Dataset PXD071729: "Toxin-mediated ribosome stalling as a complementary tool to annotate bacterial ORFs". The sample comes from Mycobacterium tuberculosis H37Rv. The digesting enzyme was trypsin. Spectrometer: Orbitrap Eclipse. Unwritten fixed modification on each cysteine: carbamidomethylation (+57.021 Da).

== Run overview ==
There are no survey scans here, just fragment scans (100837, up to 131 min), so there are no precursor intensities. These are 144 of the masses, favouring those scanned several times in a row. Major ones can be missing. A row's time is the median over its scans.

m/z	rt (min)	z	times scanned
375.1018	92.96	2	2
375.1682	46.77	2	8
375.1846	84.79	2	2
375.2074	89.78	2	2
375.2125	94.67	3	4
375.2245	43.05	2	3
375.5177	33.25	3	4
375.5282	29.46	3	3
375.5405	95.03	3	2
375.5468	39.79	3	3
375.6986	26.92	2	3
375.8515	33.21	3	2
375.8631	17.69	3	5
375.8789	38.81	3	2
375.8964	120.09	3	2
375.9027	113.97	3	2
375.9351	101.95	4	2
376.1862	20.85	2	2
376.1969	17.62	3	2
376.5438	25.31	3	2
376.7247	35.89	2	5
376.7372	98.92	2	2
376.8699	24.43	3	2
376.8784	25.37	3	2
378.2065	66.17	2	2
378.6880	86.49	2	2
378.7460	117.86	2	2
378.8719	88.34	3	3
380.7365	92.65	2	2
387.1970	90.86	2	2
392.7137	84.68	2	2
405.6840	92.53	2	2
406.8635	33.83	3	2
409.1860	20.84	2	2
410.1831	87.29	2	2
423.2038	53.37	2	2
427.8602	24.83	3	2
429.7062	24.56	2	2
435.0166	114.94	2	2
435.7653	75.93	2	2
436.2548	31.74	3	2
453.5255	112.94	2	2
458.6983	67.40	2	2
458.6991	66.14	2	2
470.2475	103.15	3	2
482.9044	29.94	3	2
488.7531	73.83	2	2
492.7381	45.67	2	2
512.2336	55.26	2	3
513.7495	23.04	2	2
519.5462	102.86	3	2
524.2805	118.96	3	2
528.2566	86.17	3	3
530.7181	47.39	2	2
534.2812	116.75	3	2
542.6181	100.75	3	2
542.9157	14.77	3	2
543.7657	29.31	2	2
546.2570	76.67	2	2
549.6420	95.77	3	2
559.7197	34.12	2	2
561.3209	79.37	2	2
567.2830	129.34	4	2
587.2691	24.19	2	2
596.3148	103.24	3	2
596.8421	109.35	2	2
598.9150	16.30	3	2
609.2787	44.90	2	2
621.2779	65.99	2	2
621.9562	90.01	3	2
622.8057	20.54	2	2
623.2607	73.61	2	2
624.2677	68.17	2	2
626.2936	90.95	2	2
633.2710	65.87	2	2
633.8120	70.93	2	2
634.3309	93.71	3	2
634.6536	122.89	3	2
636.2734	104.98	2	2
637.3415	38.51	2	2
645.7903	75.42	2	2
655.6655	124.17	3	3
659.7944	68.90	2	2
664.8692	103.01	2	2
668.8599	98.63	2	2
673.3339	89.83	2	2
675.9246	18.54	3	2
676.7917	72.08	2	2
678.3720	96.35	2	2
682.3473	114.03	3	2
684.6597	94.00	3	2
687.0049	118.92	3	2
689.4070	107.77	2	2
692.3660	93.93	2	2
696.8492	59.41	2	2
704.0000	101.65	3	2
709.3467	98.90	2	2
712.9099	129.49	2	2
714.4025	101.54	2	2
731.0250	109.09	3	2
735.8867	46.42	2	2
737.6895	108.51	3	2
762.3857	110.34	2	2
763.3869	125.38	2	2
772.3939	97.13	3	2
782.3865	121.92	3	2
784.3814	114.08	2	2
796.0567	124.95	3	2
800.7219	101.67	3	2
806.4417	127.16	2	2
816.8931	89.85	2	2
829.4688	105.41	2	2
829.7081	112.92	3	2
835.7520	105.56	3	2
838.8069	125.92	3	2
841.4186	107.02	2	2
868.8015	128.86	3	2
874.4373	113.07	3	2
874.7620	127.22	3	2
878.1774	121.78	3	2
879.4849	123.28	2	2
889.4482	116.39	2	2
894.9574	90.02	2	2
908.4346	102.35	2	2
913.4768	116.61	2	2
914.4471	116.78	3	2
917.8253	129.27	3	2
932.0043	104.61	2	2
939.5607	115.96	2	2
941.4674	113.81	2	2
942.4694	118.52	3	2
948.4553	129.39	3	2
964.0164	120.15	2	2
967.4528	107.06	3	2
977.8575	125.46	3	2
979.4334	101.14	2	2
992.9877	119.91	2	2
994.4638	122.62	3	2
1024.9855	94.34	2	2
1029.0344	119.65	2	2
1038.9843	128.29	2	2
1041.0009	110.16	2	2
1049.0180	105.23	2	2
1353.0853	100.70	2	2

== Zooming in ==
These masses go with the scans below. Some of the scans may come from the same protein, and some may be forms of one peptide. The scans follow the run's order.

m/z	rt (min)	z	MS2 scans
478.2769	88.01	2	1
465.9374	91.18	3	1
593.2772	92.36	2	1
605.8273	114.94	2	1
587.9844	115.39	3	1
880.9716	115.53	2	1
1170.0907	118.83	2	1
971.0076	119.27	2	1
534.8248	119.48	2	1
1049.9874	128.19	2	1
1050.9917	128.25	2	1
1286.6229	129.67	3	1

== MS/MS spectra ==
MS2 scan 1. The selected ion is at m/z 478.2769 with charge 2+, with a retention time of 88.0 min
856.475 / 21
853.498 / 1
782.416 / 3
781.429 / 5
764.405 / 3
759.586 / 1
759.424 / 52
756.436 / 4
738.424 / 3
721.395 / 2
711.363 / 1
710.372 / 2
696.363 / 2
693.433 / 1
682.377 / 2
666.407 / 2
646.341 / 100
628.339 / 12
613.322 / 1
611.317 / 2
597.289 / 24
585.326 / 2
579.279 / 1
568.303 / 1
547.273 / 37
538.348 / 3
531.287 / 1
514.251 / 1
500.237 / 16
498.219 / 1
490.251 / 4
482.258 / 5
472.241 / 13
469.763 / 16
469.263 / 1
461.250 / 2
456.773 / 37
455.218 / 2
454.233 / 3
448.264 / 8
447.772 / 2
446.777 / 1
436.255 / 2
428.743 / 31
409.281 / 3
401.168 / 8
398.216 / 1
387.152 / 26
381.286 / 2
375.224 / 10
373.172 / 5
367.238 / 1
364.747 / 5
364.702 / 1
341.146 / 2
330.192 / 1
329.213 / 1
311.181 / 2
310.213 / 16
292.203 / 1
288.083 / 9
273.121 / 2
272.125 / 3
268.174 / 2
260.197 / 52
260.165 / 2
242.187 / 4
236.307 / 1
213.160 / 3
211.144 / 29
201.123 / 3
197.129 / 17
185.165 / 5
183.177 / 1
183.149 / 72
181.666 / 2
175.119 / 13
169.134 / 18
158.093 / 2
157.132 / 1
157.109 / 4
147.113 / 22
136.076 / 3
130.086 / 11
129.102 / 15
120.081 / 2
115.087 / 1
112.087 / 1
Fragment matches:
m/z 147.113: y1
m/z 260.197: y2
m/z 375.224: y3
m/z 490.251: y4
m/z 547.273: y5
m/z 646.341: y6
m/z 759.424: y7
m/z 856.475: y8
m/z 428.743: y8^2
m/z 197.129: b2
m/z 310.213: b3
m/z 409.281: b4
m/z 696.363: b7
m/z 129.102: y1-H2O
m/z 130.086: y1-NH3
m/z 242.187: y2-H2O
m/z 472.241: y4-H2O
m/z 292.203: b3-H2O
m/z 169.134: a2
m/z 381.286: a4
m/z 469.763: precursor-NH3^2
m/z 183.149: internal-PI-CO
m/z 185.165: internal-IV-CO
m/z 211.144: internal-PI
m/z 213.160: internal-IV
m/z 272.125: internal-VGD
m/z 288.083: internal-GDD
m/z 387.152: internal-VGDD
m/z 401.168: internal-GDDI
m/z 482.258: internal-PIVGD
m/z 597.289: internal-PIVGDD
Candidate: VPIVGDDIK
P(correct): 0.99
Competing matches: none

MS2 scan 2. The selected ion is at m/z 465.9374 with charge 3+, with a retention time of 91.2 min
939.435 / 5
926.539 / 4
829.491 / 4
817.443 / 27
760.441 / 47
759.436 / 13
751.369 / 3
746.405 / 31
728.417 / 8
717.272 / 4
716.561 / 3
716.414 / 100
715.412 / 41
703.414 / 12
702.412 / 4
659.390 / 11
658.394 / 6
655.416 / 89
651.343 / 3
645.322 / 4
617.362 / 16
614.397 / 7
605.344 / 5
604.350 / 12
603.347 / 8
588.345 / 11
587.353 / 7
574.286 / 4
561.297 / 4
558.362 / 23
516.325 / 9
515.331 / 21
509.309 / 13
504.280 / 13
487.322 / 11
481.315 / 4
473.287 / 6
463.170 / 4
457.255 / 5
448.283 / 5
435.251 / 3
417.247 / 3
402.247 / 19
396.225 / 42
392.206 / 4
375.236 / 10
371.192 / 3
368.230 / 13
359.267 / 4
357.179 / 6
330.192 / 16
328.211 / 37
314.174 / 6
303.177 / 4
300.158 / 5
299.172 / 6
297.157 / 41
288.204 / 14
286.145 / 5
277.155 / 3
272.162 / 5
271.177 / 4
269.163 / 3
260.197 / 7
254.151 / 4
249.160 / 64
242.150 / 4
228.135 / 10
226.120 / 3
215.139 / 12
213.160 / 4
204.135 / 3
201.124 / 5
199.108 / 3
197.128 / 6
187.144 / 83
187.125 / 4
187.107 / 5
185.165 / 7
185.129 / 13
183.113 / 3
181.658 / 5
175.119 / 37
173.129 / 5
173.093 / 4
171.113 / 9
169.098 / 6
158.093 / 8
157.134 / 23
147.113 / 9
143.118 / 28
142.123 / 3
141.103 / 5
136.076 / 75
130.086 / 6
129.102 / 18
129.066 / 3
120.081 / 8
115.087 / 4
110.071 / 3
Fragment matches:
m/z 175.119: y1
m/z 303.177: y2
m/z 402.247: y3
m/z 515.331: y4
m/z 614.397: y5
m/z 829.491: y7
m/z 926.539: y8
m/z 185.129: b2
m/z 300.158: b3
m/z 158.093: y1-NH3
m/z 157.134: a2
m/z 272.162: a3
Candidate: IADVAPTNVIVQR
P(correct): 0.90
Competing matches: none
Probable second peptide in the scan: TLGAAVELR, 2+, precursor 465.27. Ions: b2 215.139, y2 288.204, y3 417.247, y5 587.353, y6 658.394, y7 715.412

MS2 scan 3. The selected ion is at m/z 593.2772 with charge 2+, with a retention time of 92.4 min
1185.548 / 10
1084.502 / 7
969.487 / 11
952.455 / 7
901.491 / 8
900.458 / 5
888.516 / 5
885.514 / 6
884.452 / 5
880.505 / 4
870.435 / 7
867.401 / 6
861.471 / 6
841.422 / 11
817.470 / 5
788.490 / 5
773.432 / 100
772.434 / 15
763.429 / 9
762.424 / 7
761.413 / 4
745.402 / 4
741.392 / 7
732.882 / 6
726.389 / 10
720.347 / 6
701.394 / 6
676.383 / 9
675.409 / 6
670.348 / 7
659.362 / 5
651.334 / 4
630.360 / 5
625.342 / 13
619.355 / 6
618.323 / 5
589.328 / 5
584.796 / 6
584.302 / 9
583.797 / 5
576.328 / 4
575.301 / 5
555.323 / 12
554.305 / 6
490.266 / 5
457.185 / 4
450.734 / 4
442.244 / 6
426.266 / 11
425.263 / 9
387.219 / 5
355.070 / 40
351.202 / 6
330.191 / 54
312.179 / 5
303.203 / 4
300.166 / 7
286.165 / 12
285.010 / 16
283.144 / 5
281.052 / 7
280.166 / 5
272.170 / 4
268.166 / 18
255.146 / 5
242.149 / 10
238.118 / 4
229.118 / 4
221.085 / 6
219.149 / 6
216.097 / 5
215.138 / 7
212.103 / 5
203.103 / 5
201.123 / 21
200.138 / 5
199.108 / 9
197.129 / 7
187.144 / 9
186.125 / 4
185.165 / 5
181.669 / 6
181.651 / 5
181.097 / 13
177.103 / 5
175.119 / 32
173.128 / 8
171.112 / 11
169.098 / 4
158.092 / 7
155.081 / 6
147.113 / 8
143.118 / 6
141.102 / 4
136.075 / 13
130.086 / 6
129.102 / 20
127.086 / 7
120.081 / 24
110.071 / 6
Fragment matches:
m/z 175.119: y1
m/z 312.179: y2
m/z 425.263: y3
m/z 554.305: y4
m/z 625.342: y5
m/z 726.389: y6
m/z 841.422: y7
m/z 1084.502: y9
m/z 158.092: y1-NH3
m/z 952.455: y8-NH3
m/z 1185.548: precursor
m/z 110.071: imm(H)
Candidate: TDQDTAELHR
P(correct): 0.90
Competing matches: none

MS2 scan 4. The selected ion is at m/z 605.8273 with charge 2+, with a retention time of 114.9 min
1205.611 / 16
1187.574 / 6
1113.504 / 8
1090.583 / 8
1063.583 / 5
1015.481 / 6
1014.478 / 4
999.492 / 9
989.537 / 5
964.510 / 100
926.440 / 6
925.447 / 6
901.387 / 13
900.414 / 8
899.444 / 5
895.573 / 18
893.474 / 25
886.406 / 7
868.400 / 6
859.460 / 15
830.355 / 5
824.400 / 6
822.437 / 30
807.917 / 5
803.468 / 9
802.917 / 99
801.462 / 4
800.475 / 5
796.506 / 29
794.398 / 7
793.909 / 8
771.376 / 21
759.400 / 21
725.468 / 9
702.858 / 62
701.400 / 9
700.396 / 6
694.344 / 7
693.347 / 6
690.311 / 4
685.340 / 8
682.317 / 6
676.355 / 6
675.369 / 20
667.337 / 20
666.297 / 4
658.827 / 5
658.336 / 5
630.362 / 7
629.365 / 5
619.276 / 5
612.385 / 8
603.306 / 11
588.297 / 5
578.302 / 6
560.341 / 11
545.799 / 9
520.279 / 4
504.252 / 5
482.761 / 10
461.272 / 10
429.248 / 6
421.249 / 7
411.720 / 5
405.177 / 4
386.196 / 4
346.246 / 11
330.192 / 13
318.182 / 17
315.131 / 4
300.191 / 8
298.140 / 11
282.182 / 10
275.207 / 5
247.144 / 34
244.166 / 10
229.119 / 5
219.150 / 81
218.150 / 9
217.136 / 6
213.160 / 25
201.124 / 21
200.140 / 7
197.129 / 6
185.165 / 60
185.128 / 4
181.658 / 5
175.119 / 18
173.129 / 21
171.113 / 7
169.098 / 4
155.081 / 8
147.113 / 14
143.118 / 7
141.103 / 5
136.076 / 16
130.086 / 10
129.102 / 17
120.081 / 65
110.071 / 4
Fragment matches:
m/z 147.113: y1
m/z 275.207: y2
m/z 346.246: y3
m/z 461.272: y4
m/z 560.341: y5
m/z 675.369: y6
m/z 822.437: y7
m/z 411.720: y7^2
m/z 893.474: y8
m/z 964.510: y9
m/z 482.761: y9^2
m/z 1063.583: y10
m/z 247.144: b2
m/z 318.182: b3
m/z 129.102: y1-H2O
m/z 130.086: y1-NH3
m/z 658.336: y6-NH3
m/z 219.150: a2
m/z 405.177: internal-AAFD
m/z 120.081: imm(F)
Candidate: FVAAFDVDAKK
P(correct): 0.99
Competing matches: none
Probable second peptide in the scan: VLSLAQDTADRLTNTAK, 3+, precursor 606.33. Ions: b2 213.160, y2 218.150, b3 300.191, y9 989.537, y10 1090.583, y11 1205.611

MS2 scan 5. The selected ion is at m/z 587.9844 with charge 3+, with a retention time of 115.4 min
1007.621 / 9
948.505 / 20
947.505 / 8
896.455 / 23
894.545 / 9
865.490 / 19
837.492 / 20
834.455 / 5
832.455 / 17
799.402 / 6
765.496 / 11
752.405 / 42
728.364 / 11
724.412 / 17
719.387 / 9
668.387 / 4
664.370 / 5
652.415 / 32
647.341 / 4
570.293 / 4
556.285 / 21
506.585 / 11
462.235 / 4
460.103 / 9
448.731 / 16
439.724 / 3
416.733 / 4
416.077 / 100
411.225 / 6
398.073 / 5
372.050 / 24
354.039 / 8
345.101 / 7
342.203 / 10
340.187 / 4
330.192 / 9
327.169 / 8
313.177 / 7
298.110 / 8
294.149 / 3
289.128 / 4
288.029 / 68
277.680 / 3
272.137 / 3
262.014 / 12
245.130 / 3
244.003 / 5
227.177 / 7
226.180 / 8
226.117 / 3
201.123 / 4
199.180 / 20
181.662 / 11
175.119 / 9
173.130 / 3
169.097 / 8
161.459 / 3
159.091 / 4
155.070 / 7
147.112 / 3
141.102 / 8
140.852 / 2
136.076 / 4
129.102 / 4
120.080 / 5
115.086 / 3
Fragment matches:
m/z 147.112: y1
m/z 294.149: y2
m/z 570.293: y4
m/z 728.364: y6
m/z 799.402: y7
m/z 896.455: y8
m/z 448.731: y8^2
m/z 272.137: b2
m/z 556.285: b6
m/z 327.169: b7^2
m/z 752.405: b8
m/z 865.490: b9
m/z 129.102: y1-H2O
m/z 664.370: y6-CH4SO
m/z 832.455: y8-CH4SO
m/z 416.733: y8-CH4SO^2
m/z 439.724: y8-H2O^2
m/z 724.412: a8
m/z 837.492: a9
m/z 136.076: imm(Y)
Candidate: DRGIGGPVIPASAYLM[Oxidation]K as its M+1 isotope
P(correct): 0.99
Competing matches: none

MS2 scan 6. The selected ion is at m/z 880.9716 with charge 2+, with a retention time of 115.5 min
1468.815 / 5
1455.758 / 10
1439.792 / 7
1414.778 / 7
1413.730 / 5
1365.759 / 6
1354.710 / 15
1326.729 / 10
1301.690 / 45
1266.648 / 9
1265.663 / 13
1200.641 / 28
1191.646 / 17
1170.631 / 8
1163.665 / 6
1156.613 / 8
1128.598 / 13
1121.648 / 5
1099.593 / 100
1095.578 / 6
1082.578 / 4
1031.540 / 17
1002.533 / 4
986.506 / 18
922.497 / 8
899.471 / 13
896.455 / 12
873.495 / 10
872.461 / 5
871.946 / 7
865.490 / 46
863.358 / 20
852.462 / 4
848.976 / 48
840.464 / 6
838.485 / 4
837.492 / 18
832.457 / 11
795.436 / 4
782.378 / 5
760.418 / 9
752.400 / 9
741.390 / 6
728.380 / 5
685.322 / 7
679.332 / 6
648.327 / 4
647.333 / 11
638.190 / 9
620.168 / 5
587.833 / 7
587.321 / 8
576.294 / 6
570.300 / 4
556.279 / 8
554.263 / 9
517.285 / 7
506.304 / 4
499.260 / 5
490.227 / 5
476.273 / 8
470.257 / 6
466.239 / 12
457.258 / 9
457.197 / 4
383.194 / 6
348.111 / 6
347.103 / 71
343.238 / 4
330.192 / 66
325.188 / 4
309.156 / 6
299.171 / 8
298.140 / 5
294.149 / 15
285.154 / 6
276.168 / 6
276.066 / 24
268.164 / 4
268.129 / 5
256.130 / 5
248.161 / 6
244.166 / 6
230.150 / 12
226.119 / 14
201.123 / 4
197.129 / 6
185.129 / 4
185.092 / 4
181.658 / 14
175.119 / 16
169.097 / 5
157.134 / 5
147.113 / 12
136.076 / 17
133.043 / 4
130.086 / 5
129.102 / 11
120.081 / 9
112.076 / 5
Fragment matches:
m/z 147.113: y1
m/z 294.149: y2
m/z 570.300: y4
m/z 896.455: y8
m/z 499.260: b5
m/z 556.279: b6
m/z 752.400: b8
m/z 865.490: b9
m/z 517.285: b11^2
m/z 1191.646: b13
m/z 1354.710: b14
m/z 129.102: y1-H2O
m/z 130.086: y1-NH3
m/z 230.150: y2-CH4SO
m/z 782.378: y7-NH3
m/z 832.457: y8-CH4SO
m/z 1301.690: y13-H2O
m/z 1414.778: y14-H2O
m/z 587.321: b13-H2O^2
m/z 837.492: a9
m/z 848.976: precursor-CH4SO^2
m/z 872.461: precursor-NH3^2
m/z 256.130: internal-PAS
m/z 285.154: internal-GIGG
m/z 325.188: internal-IGGP
m/z 490.227: internal-PASAY
m/z 136.076: imm(Y)
Candidate: DRGIGGPVIPASAYLM[Oxidation]K
P(correct): 0.99
Competing matches: none

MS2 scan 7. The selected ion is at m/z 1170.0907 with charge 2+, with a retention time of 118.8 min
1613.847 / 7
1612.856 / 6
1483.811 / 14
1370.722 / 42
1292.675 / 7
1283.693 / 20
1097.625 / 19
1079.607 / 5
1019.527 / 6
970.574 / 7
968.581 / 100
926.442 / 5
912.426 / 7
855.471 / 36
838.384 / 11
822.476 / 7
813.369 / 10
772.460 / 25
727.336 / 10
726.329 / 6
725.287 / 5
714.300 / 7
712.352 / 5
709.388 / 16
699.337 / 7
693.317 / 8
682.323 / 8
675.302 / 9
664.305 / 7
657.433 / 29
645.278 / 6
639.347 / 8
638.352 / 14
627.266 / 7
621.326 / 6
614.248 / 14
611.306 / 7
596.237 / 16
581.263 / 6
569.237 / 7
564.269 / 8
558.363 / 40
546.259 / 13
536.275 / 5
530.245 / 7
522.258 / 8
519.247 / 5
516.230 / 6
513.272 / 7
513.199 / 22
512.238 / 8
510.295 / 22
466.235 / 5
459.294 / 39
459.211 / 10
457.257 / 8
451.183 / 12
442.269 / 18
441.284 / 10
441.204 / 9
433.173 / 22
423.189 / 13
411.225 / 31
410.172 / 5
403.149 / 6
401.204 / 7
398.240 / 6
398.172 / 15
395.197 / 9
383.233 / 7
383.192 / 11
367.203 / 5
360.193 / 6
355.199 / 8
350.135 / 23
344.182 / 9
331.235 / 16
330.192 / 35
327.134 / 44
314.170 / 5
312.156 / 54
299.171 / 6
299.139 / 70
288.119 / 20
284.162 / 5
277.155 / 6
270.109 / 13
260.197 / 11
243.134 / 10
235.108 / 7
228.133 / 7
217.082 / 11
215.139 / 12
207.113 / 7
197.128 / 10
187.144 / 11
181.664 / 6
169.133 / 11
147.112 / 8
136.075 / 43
Fragment matches:
m/z 147.112: y1
m/z 260.197: y2
m/z 331.235: y3
m/z 459.294: y4
m/z 558.363: y5
m/z 657.433: y6
m/z 772.460: y7
m/z 968.581: y9
m/z 1097.625: y10
m/z 1283.693: y12
m/z 1370.722: y13
m/z 1483.811: y14
m/z 1612.856: y15
m/z 327.134: b2
m/z 398.172: b3
m/z 513.199: b4
m/z 614.248: b5
m/z 727.336: b6
m/z 441.284: y4-H2O
m/z 442.269: y4-NH3
m/z 1079.607: y10-H2O
m/z 596.237: b5-H2O
m/z 299.139: a2
m/z 699.337: a6
m/z 169.133: internal-PV-CO
m/z 187.144: internal-TI-CO
m/z 197.128: internal-PV
m/z 207.113: internal-YA-CO
m/z 215.139: internal-TI
m/z 217.082: internal-DT
m/z 228.133: internal-VQ
m/z 235.108: internal-YA
m/z 243.134: internal-IE
m/z 270.109: internal-ADT-H2O
m/z 288.119: internal-ADT
m/z 299.171: internal-VQA
m/z 312.156: internal-PVD
m/z 314.170: internal-VDV
m/z 344.182: internal-TIE
m/z 350.135: internal-YAD
m/z 398.240: internal-VVQA
m/z 401.204: internal-ADTI
m/z 403.149: internal-SDAE
m/z 411.225: internal-PVDV
m/z 451.183: internal-YADT
m/z 459.211: internal-DTIE
m/z 510.295: internal-PVDVV
m/z 638.352: internal-PVDVVQ
m/z 136.075: imm(Y)
m/z 1613.847: y15 13C
Candidate: YYADTIELSDAEPVDVVQALK
P(correct): 0.99
Competing matches: none

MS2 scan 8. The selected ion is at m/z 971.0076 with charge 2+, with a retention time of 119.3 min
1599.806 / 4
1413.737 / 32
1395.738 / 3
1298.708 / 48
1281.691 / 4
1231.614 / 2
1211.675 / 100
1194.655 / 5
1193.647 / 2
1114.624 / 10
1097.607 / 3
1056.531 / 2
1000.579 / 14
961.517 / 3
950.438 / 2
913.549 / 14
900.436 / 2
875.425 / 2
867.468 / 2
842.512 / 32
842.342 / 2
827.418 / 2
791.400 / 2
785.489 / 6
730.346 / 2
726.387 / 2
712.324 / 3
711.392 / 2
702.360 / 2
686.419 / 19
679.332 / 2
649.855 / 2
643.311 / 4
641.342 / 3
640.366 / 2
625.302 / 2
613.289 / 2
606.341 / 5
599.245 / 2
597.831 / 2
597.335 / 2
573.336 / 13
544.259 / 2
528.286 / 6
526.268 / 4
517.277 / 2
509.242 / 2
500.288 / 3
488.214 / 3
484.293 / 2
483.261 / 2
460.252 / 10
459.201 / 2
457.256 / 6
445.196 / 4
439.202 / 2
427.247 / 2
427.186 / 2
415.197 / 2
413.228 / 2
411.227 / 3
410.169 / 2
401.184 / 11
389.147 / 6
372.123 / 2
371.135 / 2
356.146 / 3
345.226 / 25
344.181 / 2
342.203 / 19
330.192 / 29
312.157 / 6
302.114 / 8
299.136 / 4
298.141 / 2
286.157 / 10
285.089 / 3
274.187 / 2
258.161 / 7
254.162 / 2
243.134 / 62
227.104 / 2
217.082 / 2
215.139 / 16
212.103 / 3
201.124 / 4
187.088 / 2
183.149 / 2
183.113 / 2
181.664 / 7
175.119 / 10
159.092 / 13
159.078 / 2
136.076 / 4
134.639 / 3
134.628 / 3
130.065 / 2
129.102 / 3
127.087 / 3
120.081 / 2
Fragment matches:
m/z 175.119: y1
m/z 274.187: y2
m/z 345.226: y3
m/z 460.252: y4
m/z 573.336: y5
m/z 686.419: y6
m/z 785.489: y7
m/z 842.512: y8
m/z 913.549: y9
m/z 1000.579: y10
m/z 1114.624: y11
m/z 1211.675: y12
m/z 606.341: y12^2
m/z 1298.708: y13
m/z 649.855: y13^2
m/z 1413.737: y14
m/z 1599.806: y15
m/z 243.134: b2
m/z 342.203: b3
m/z 528.286: b4
m/z 643.311: b5
m/z 730.346: b6
m/z 1097.607: y11-NH3
m/z 1194.655: y12-NH3
m/z 597.335: y12-H2O^2
m/z 597.831: y12-NH3^2
m/z 1281.691: y13-NH3
m/z 641.342: y13-NH3^2
m/z 791.400: y15-H2O^2
m/z 625.302: b5-H2O
m/z 712.324: b6-H2O
m/z 215.139: a2
m/z 500.288: a4
m/z 159.078: internal-SA
m/z 212.103: internal-PN
m/z 258.161: internal-VW-CO
m/z 286.157: internal-VW
m/z 299.136: internal-SPN
m/z 302.114: internal-WD
m/z 371.135: internal-WDS-H2O
m/z 389.147: internal-WDS
m/z 401.184: internal-VWD
m/z 415.197: internal-EVW
m/z 488.214: internal-VWDS
m/z 159.092: imm(W)
Candidate: LEVWDSPNSAGVIIDAVR
P(correct): 0.99
Competing matches: none

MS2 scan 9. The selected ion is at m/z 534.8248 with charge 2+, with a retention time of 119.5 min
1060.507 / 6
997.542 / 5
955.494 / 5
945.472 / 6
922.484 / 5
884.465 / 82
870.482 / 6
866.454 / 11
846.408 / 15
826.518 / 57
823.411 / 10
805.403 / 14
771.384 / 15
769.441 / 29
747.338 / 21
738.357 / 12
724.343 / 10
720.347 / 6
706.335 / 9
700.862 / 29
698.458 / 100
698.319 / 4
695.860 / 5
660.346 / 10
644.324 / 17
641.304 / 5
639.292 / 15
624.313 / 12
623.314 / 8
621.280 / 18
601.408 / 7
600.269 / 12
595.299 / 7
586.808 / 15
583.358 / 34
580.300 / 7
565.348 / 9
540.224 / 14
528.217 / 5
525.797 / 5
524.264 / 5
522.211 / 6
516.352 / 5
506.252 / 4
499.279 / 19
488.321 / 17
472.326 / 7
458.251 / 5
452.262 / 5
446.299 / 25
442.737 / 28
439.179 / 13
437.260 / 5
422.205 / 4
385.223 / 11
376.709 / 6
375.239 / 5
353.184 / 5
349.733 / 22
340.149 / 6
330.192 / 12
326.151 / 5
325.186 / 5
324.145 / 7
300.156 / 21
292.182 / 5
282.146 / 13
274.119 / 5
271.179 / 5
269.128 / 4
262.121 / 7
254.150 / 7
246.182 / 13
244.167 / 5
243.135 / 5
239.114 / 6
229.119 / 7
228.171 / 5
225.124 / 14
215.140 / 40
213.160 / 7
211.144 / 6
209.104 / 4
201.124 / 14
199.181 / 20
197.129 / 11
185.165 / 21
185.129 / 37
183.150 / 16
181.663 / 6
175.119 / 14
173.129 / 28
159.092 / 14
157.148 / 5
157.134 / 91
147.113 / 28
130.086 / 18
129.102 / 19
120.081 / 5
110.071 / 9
Fragment matches:
m/z 175.119: y1
m/z 375.239: y3
m/z 488.321: y4
m/z 601.408: y5
m/z 698.458: y6
m/z 349.733: y6^2
m/z 826.518: y8
m/z 243.135: b2
m/z 300.156: b3
m/z 271.179: y2-NH3
m/z 225.124: b2-H2O
m/z 282.146: b3-H2O
m/z 353.184: b4-H2O
m/z 215.140: a2
Candidate: EIGAPLLSLR
P(correct): 0.99
Competing matches: none
Probable second peptide in the scan: ALDWHTVVK, 2+, precursor 534.80. Ions: y1 147.113, b2 185.129, y2 246.182, y4 446.299, y5 583.358, b6 724.343, y6 769.441, b7 823.411, y7 884.465, b8 922.484

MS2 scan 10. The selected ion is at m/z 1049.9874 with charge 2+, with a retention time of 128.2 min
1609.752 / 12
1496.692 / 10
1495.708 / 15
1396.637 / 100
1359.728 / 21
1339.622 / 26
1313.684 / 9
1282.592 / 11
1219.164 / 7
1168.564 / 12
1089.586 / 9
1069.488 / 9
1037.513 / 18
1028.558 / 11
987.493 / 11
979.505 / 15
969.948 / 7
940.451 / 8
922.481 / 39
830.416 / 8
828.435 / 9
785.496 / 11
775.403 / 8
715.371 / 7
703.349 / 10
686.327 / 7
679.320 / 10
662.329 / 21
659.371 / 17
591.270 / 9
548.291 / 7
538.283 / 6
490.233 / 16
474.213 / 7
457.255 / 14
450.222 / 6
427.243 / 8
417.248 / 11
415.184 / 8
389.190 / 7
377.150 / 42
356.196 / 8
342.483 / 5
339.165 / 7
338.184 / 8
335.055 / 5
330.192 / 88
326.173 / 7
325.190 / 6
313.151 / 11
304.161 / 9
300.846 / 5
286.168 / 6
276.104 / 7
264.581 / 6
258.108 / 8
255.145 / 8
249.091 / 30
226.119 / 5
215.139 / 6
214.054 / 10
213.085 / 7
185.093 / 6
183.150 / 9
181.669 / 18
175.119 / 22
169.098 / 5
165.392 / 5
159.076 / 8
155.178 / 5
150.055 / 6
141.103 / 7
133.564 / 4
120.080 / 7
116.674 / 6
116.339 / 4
Fragment matches:
m/z 175.119: y1
m/z 304.161: y2
m/z 417.248: y3
m/z 548.291: y4
m/z 662.329: y5
m/z 775.403: y6
m/z 922.481: y7
m/z 1037.513: y8
m/z 1168.564: y9
m/z 1282.592: y10
m/z 1339.622: y11
m/z 1396.637: y12
m/z 1495.708: y13
m/z 1609.752: y14
m/z 249.091: b2
m/z 377.150: b3
m/z 490.233: b4
m/z 703.349: b6
m/z 185.093: b2-CH4SO
m/z 313.151: b3-CH4SO
m/z 686.327: b6-NH3
m/z 276.104: internal-M[Oxidation]Q
m/z 356.196: internal-QLN
m/z 120.080: imm(F)
Candidate: TM[Oxidation]QLNVGGNMDFLNMLER
P(correct): 0.99
Competing matches: none

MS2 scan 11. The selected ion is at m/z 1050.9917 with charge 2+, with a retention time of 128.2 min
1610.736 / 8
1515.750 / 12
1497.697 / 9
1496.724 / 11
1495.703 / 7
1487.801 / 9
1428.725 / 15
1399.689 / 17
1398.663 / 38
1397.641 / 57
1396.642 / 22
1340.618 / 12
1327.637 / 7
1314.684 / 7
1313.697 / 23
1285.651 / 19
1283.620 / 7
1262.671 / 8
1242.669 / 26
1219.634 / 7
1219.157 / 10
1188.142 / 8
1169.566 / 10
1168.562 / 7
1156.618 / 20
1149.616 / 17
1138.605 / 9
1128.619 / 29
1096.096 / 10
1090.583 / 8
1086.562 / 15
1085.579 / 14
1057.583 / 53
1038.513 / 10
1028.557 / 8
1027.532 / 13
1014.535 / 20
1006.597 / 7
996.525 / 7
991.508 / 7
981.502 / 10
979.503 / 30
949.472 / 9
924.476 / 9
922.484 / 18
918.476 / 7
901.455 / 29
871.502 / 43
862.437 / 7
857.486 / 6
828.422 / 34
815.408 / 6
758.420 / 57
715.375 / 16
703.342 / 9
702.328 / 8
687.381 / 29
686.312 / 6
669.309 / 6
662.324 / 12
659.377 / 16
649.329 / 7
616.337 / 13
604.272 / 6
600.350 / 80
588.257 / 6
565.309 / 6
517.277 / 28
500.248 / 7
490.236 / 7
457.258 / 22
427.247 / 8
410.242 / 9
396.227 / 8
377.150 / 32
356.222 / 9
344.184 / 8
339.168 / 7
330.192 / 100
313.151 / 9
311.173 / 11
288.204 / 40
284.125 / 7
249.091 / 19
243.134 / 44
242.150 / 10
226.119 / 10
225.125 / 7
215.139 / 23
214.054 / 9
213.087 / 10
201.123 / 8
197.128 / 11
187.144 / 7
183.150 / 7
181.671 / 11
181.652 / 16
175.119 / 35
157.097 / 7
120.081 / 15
Fragment matches:
m/z 175.119: y1
m/z 662.324: y5
m/z 922.484: y7
m/z 1168.562: y9
m/z 1396.642: y12
m/z 1495.703: y13
m/z 249.091: b2
m/z 377.150: b3
m/z 490.236: b4
m/z 604.272: b5
m/z 703.342: b6
m/z 313.151: b3-CH4SO
m/z 686.312: b6-NH3
m/z 120.081: imm(F)
m/z 1169.566: y9 13C
m/z 1397.641: y12 13C
Candidate: TM[Oxidation]QLNVGGNMDFLNMLER as its M+2 isotope
P(correct): 0.75
Competing matches: TM[Oxidation]QLNVGGN[Deamidated]MDFLNMLER as its M+1 isotope [0.05]
Deamidation and a 13C precursor both add about 1 Da.

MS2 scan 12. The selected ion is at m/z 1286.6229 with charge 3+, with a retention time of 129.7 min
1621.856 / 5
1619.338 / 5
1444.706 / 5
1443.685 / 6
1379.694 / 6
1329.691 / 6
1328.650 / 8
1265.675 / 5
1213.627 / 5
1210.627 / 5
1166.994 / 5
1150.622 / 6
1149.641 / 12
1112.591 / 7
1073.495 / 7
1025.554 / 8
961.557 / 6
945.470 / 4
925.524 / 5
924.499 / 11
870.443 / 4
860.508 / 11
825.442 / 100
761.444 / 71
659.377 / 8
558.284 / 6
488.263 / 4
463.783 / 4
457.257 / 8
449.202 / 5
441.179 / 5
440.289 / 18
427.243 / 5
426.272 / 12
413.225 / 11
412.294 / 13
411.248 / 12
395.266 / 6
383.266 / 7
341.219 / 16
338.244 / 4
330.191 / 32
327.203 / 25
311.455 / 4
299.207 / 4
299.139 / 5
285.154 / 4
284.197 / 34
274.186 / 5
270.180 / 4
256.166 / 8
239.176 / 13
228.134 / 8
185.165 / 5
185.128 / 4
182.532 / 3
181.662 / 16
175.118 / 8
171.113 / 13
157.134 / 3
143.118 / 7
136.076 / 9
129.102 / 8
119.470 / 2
Fragment matches:
m/z 175.118: y1
m/z 274.186: y2
m/z 411.248: y3
m/z 558.284: y4
m/z 825.442: y7
m/z 413.225: y7^2
m/z 924.499: y8
m/z 1025.554: y9
m/z 1112.591: y10
m/z 1213.627: y11
m/z 1328.650: y12
m/z 1443.685: y13
m/z 171.113: b2
m/z 284.197: b3
m/z 383.266: b4
m/z 440.289: b5
m/z 870.443: b9
m/z 761.444: y7-CH4SO
m/z 860.508: y8-CH4SO
m/z 961.557: y9-CH4SO
m/z 1149.641: y11-CH4SO
m/z 1379.694: y13-CH4SO
m/z 1210.627: b13-H2O
m/z 143.118: a2
m/z 412.294: a5
m/z 157.134: internal-AI-CO
m/z 185.128: internal-AI
m/z 228.134: internal-VQ
m/z 256.166: internal-VGV
m/z 270.180: internal-IVG
m/z 285.154: internal-VQG
m/z 341.219: internal-LVQ
m/z 441.179: internal-YYN
m/z 449.202: internal-GVEY
m/z 136.076: imm(Y)
Candidate: VAIVGVGNCASSLVQGVEYYYNADDTSTVPGLM[Oxidation]HVR
P(correct): 0.90
Competing matches: none

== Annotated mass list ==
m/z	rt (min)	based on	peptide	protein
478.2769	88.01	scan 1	VPIVGDDIK	ino1
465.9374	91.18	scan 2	IADVAPTNVIVQR	ino1
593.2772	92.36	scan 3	TDQDTAELHR	ino1
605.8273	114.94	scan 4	FVAAFDVDAKK	ino1
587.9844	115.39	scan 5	DRGIGGPVIPASAYLM[Oxidation]K as its M+1 isotope	ino1
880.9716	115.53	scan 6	DRGIGGPVIPASAYLM[Oxidation]K	ino1
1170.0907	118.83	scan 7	YYADTIELSDAEPVDVVQALK	ino1
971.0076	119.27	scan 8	LEVWDSPNSAGVIIDAVR	ino1
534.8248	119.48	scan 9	EIGAPLLSLR	Uncharacterized protein (O53462)
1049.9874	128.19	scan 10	TM[Oxidation]QLNVGGNMDFLNMLER	ino1
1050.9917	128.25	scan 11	TM[Oxidation]QLNVGGNMDFLNMLER as its M+2 isotope (uncertain)	ino1
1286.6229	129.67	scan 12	VAIVGVGNCASSLVQGVEYYYNADDTSTVPGLM[Oxidation]HVR	ino1

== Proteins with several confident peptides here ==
- Scans 1, 2, 3, 4, 5, 6, 7, 8, 10, 11 and 12: 9 peptides of Myo-inositol-1-phosphate synthase (ino1, A0A0U0QZL1). These scans cover residues 18-53, 64-74, 93-105, 115-135, 191-199, 225-242, 306-323, 330-346 and 646-655 of its 692 residues.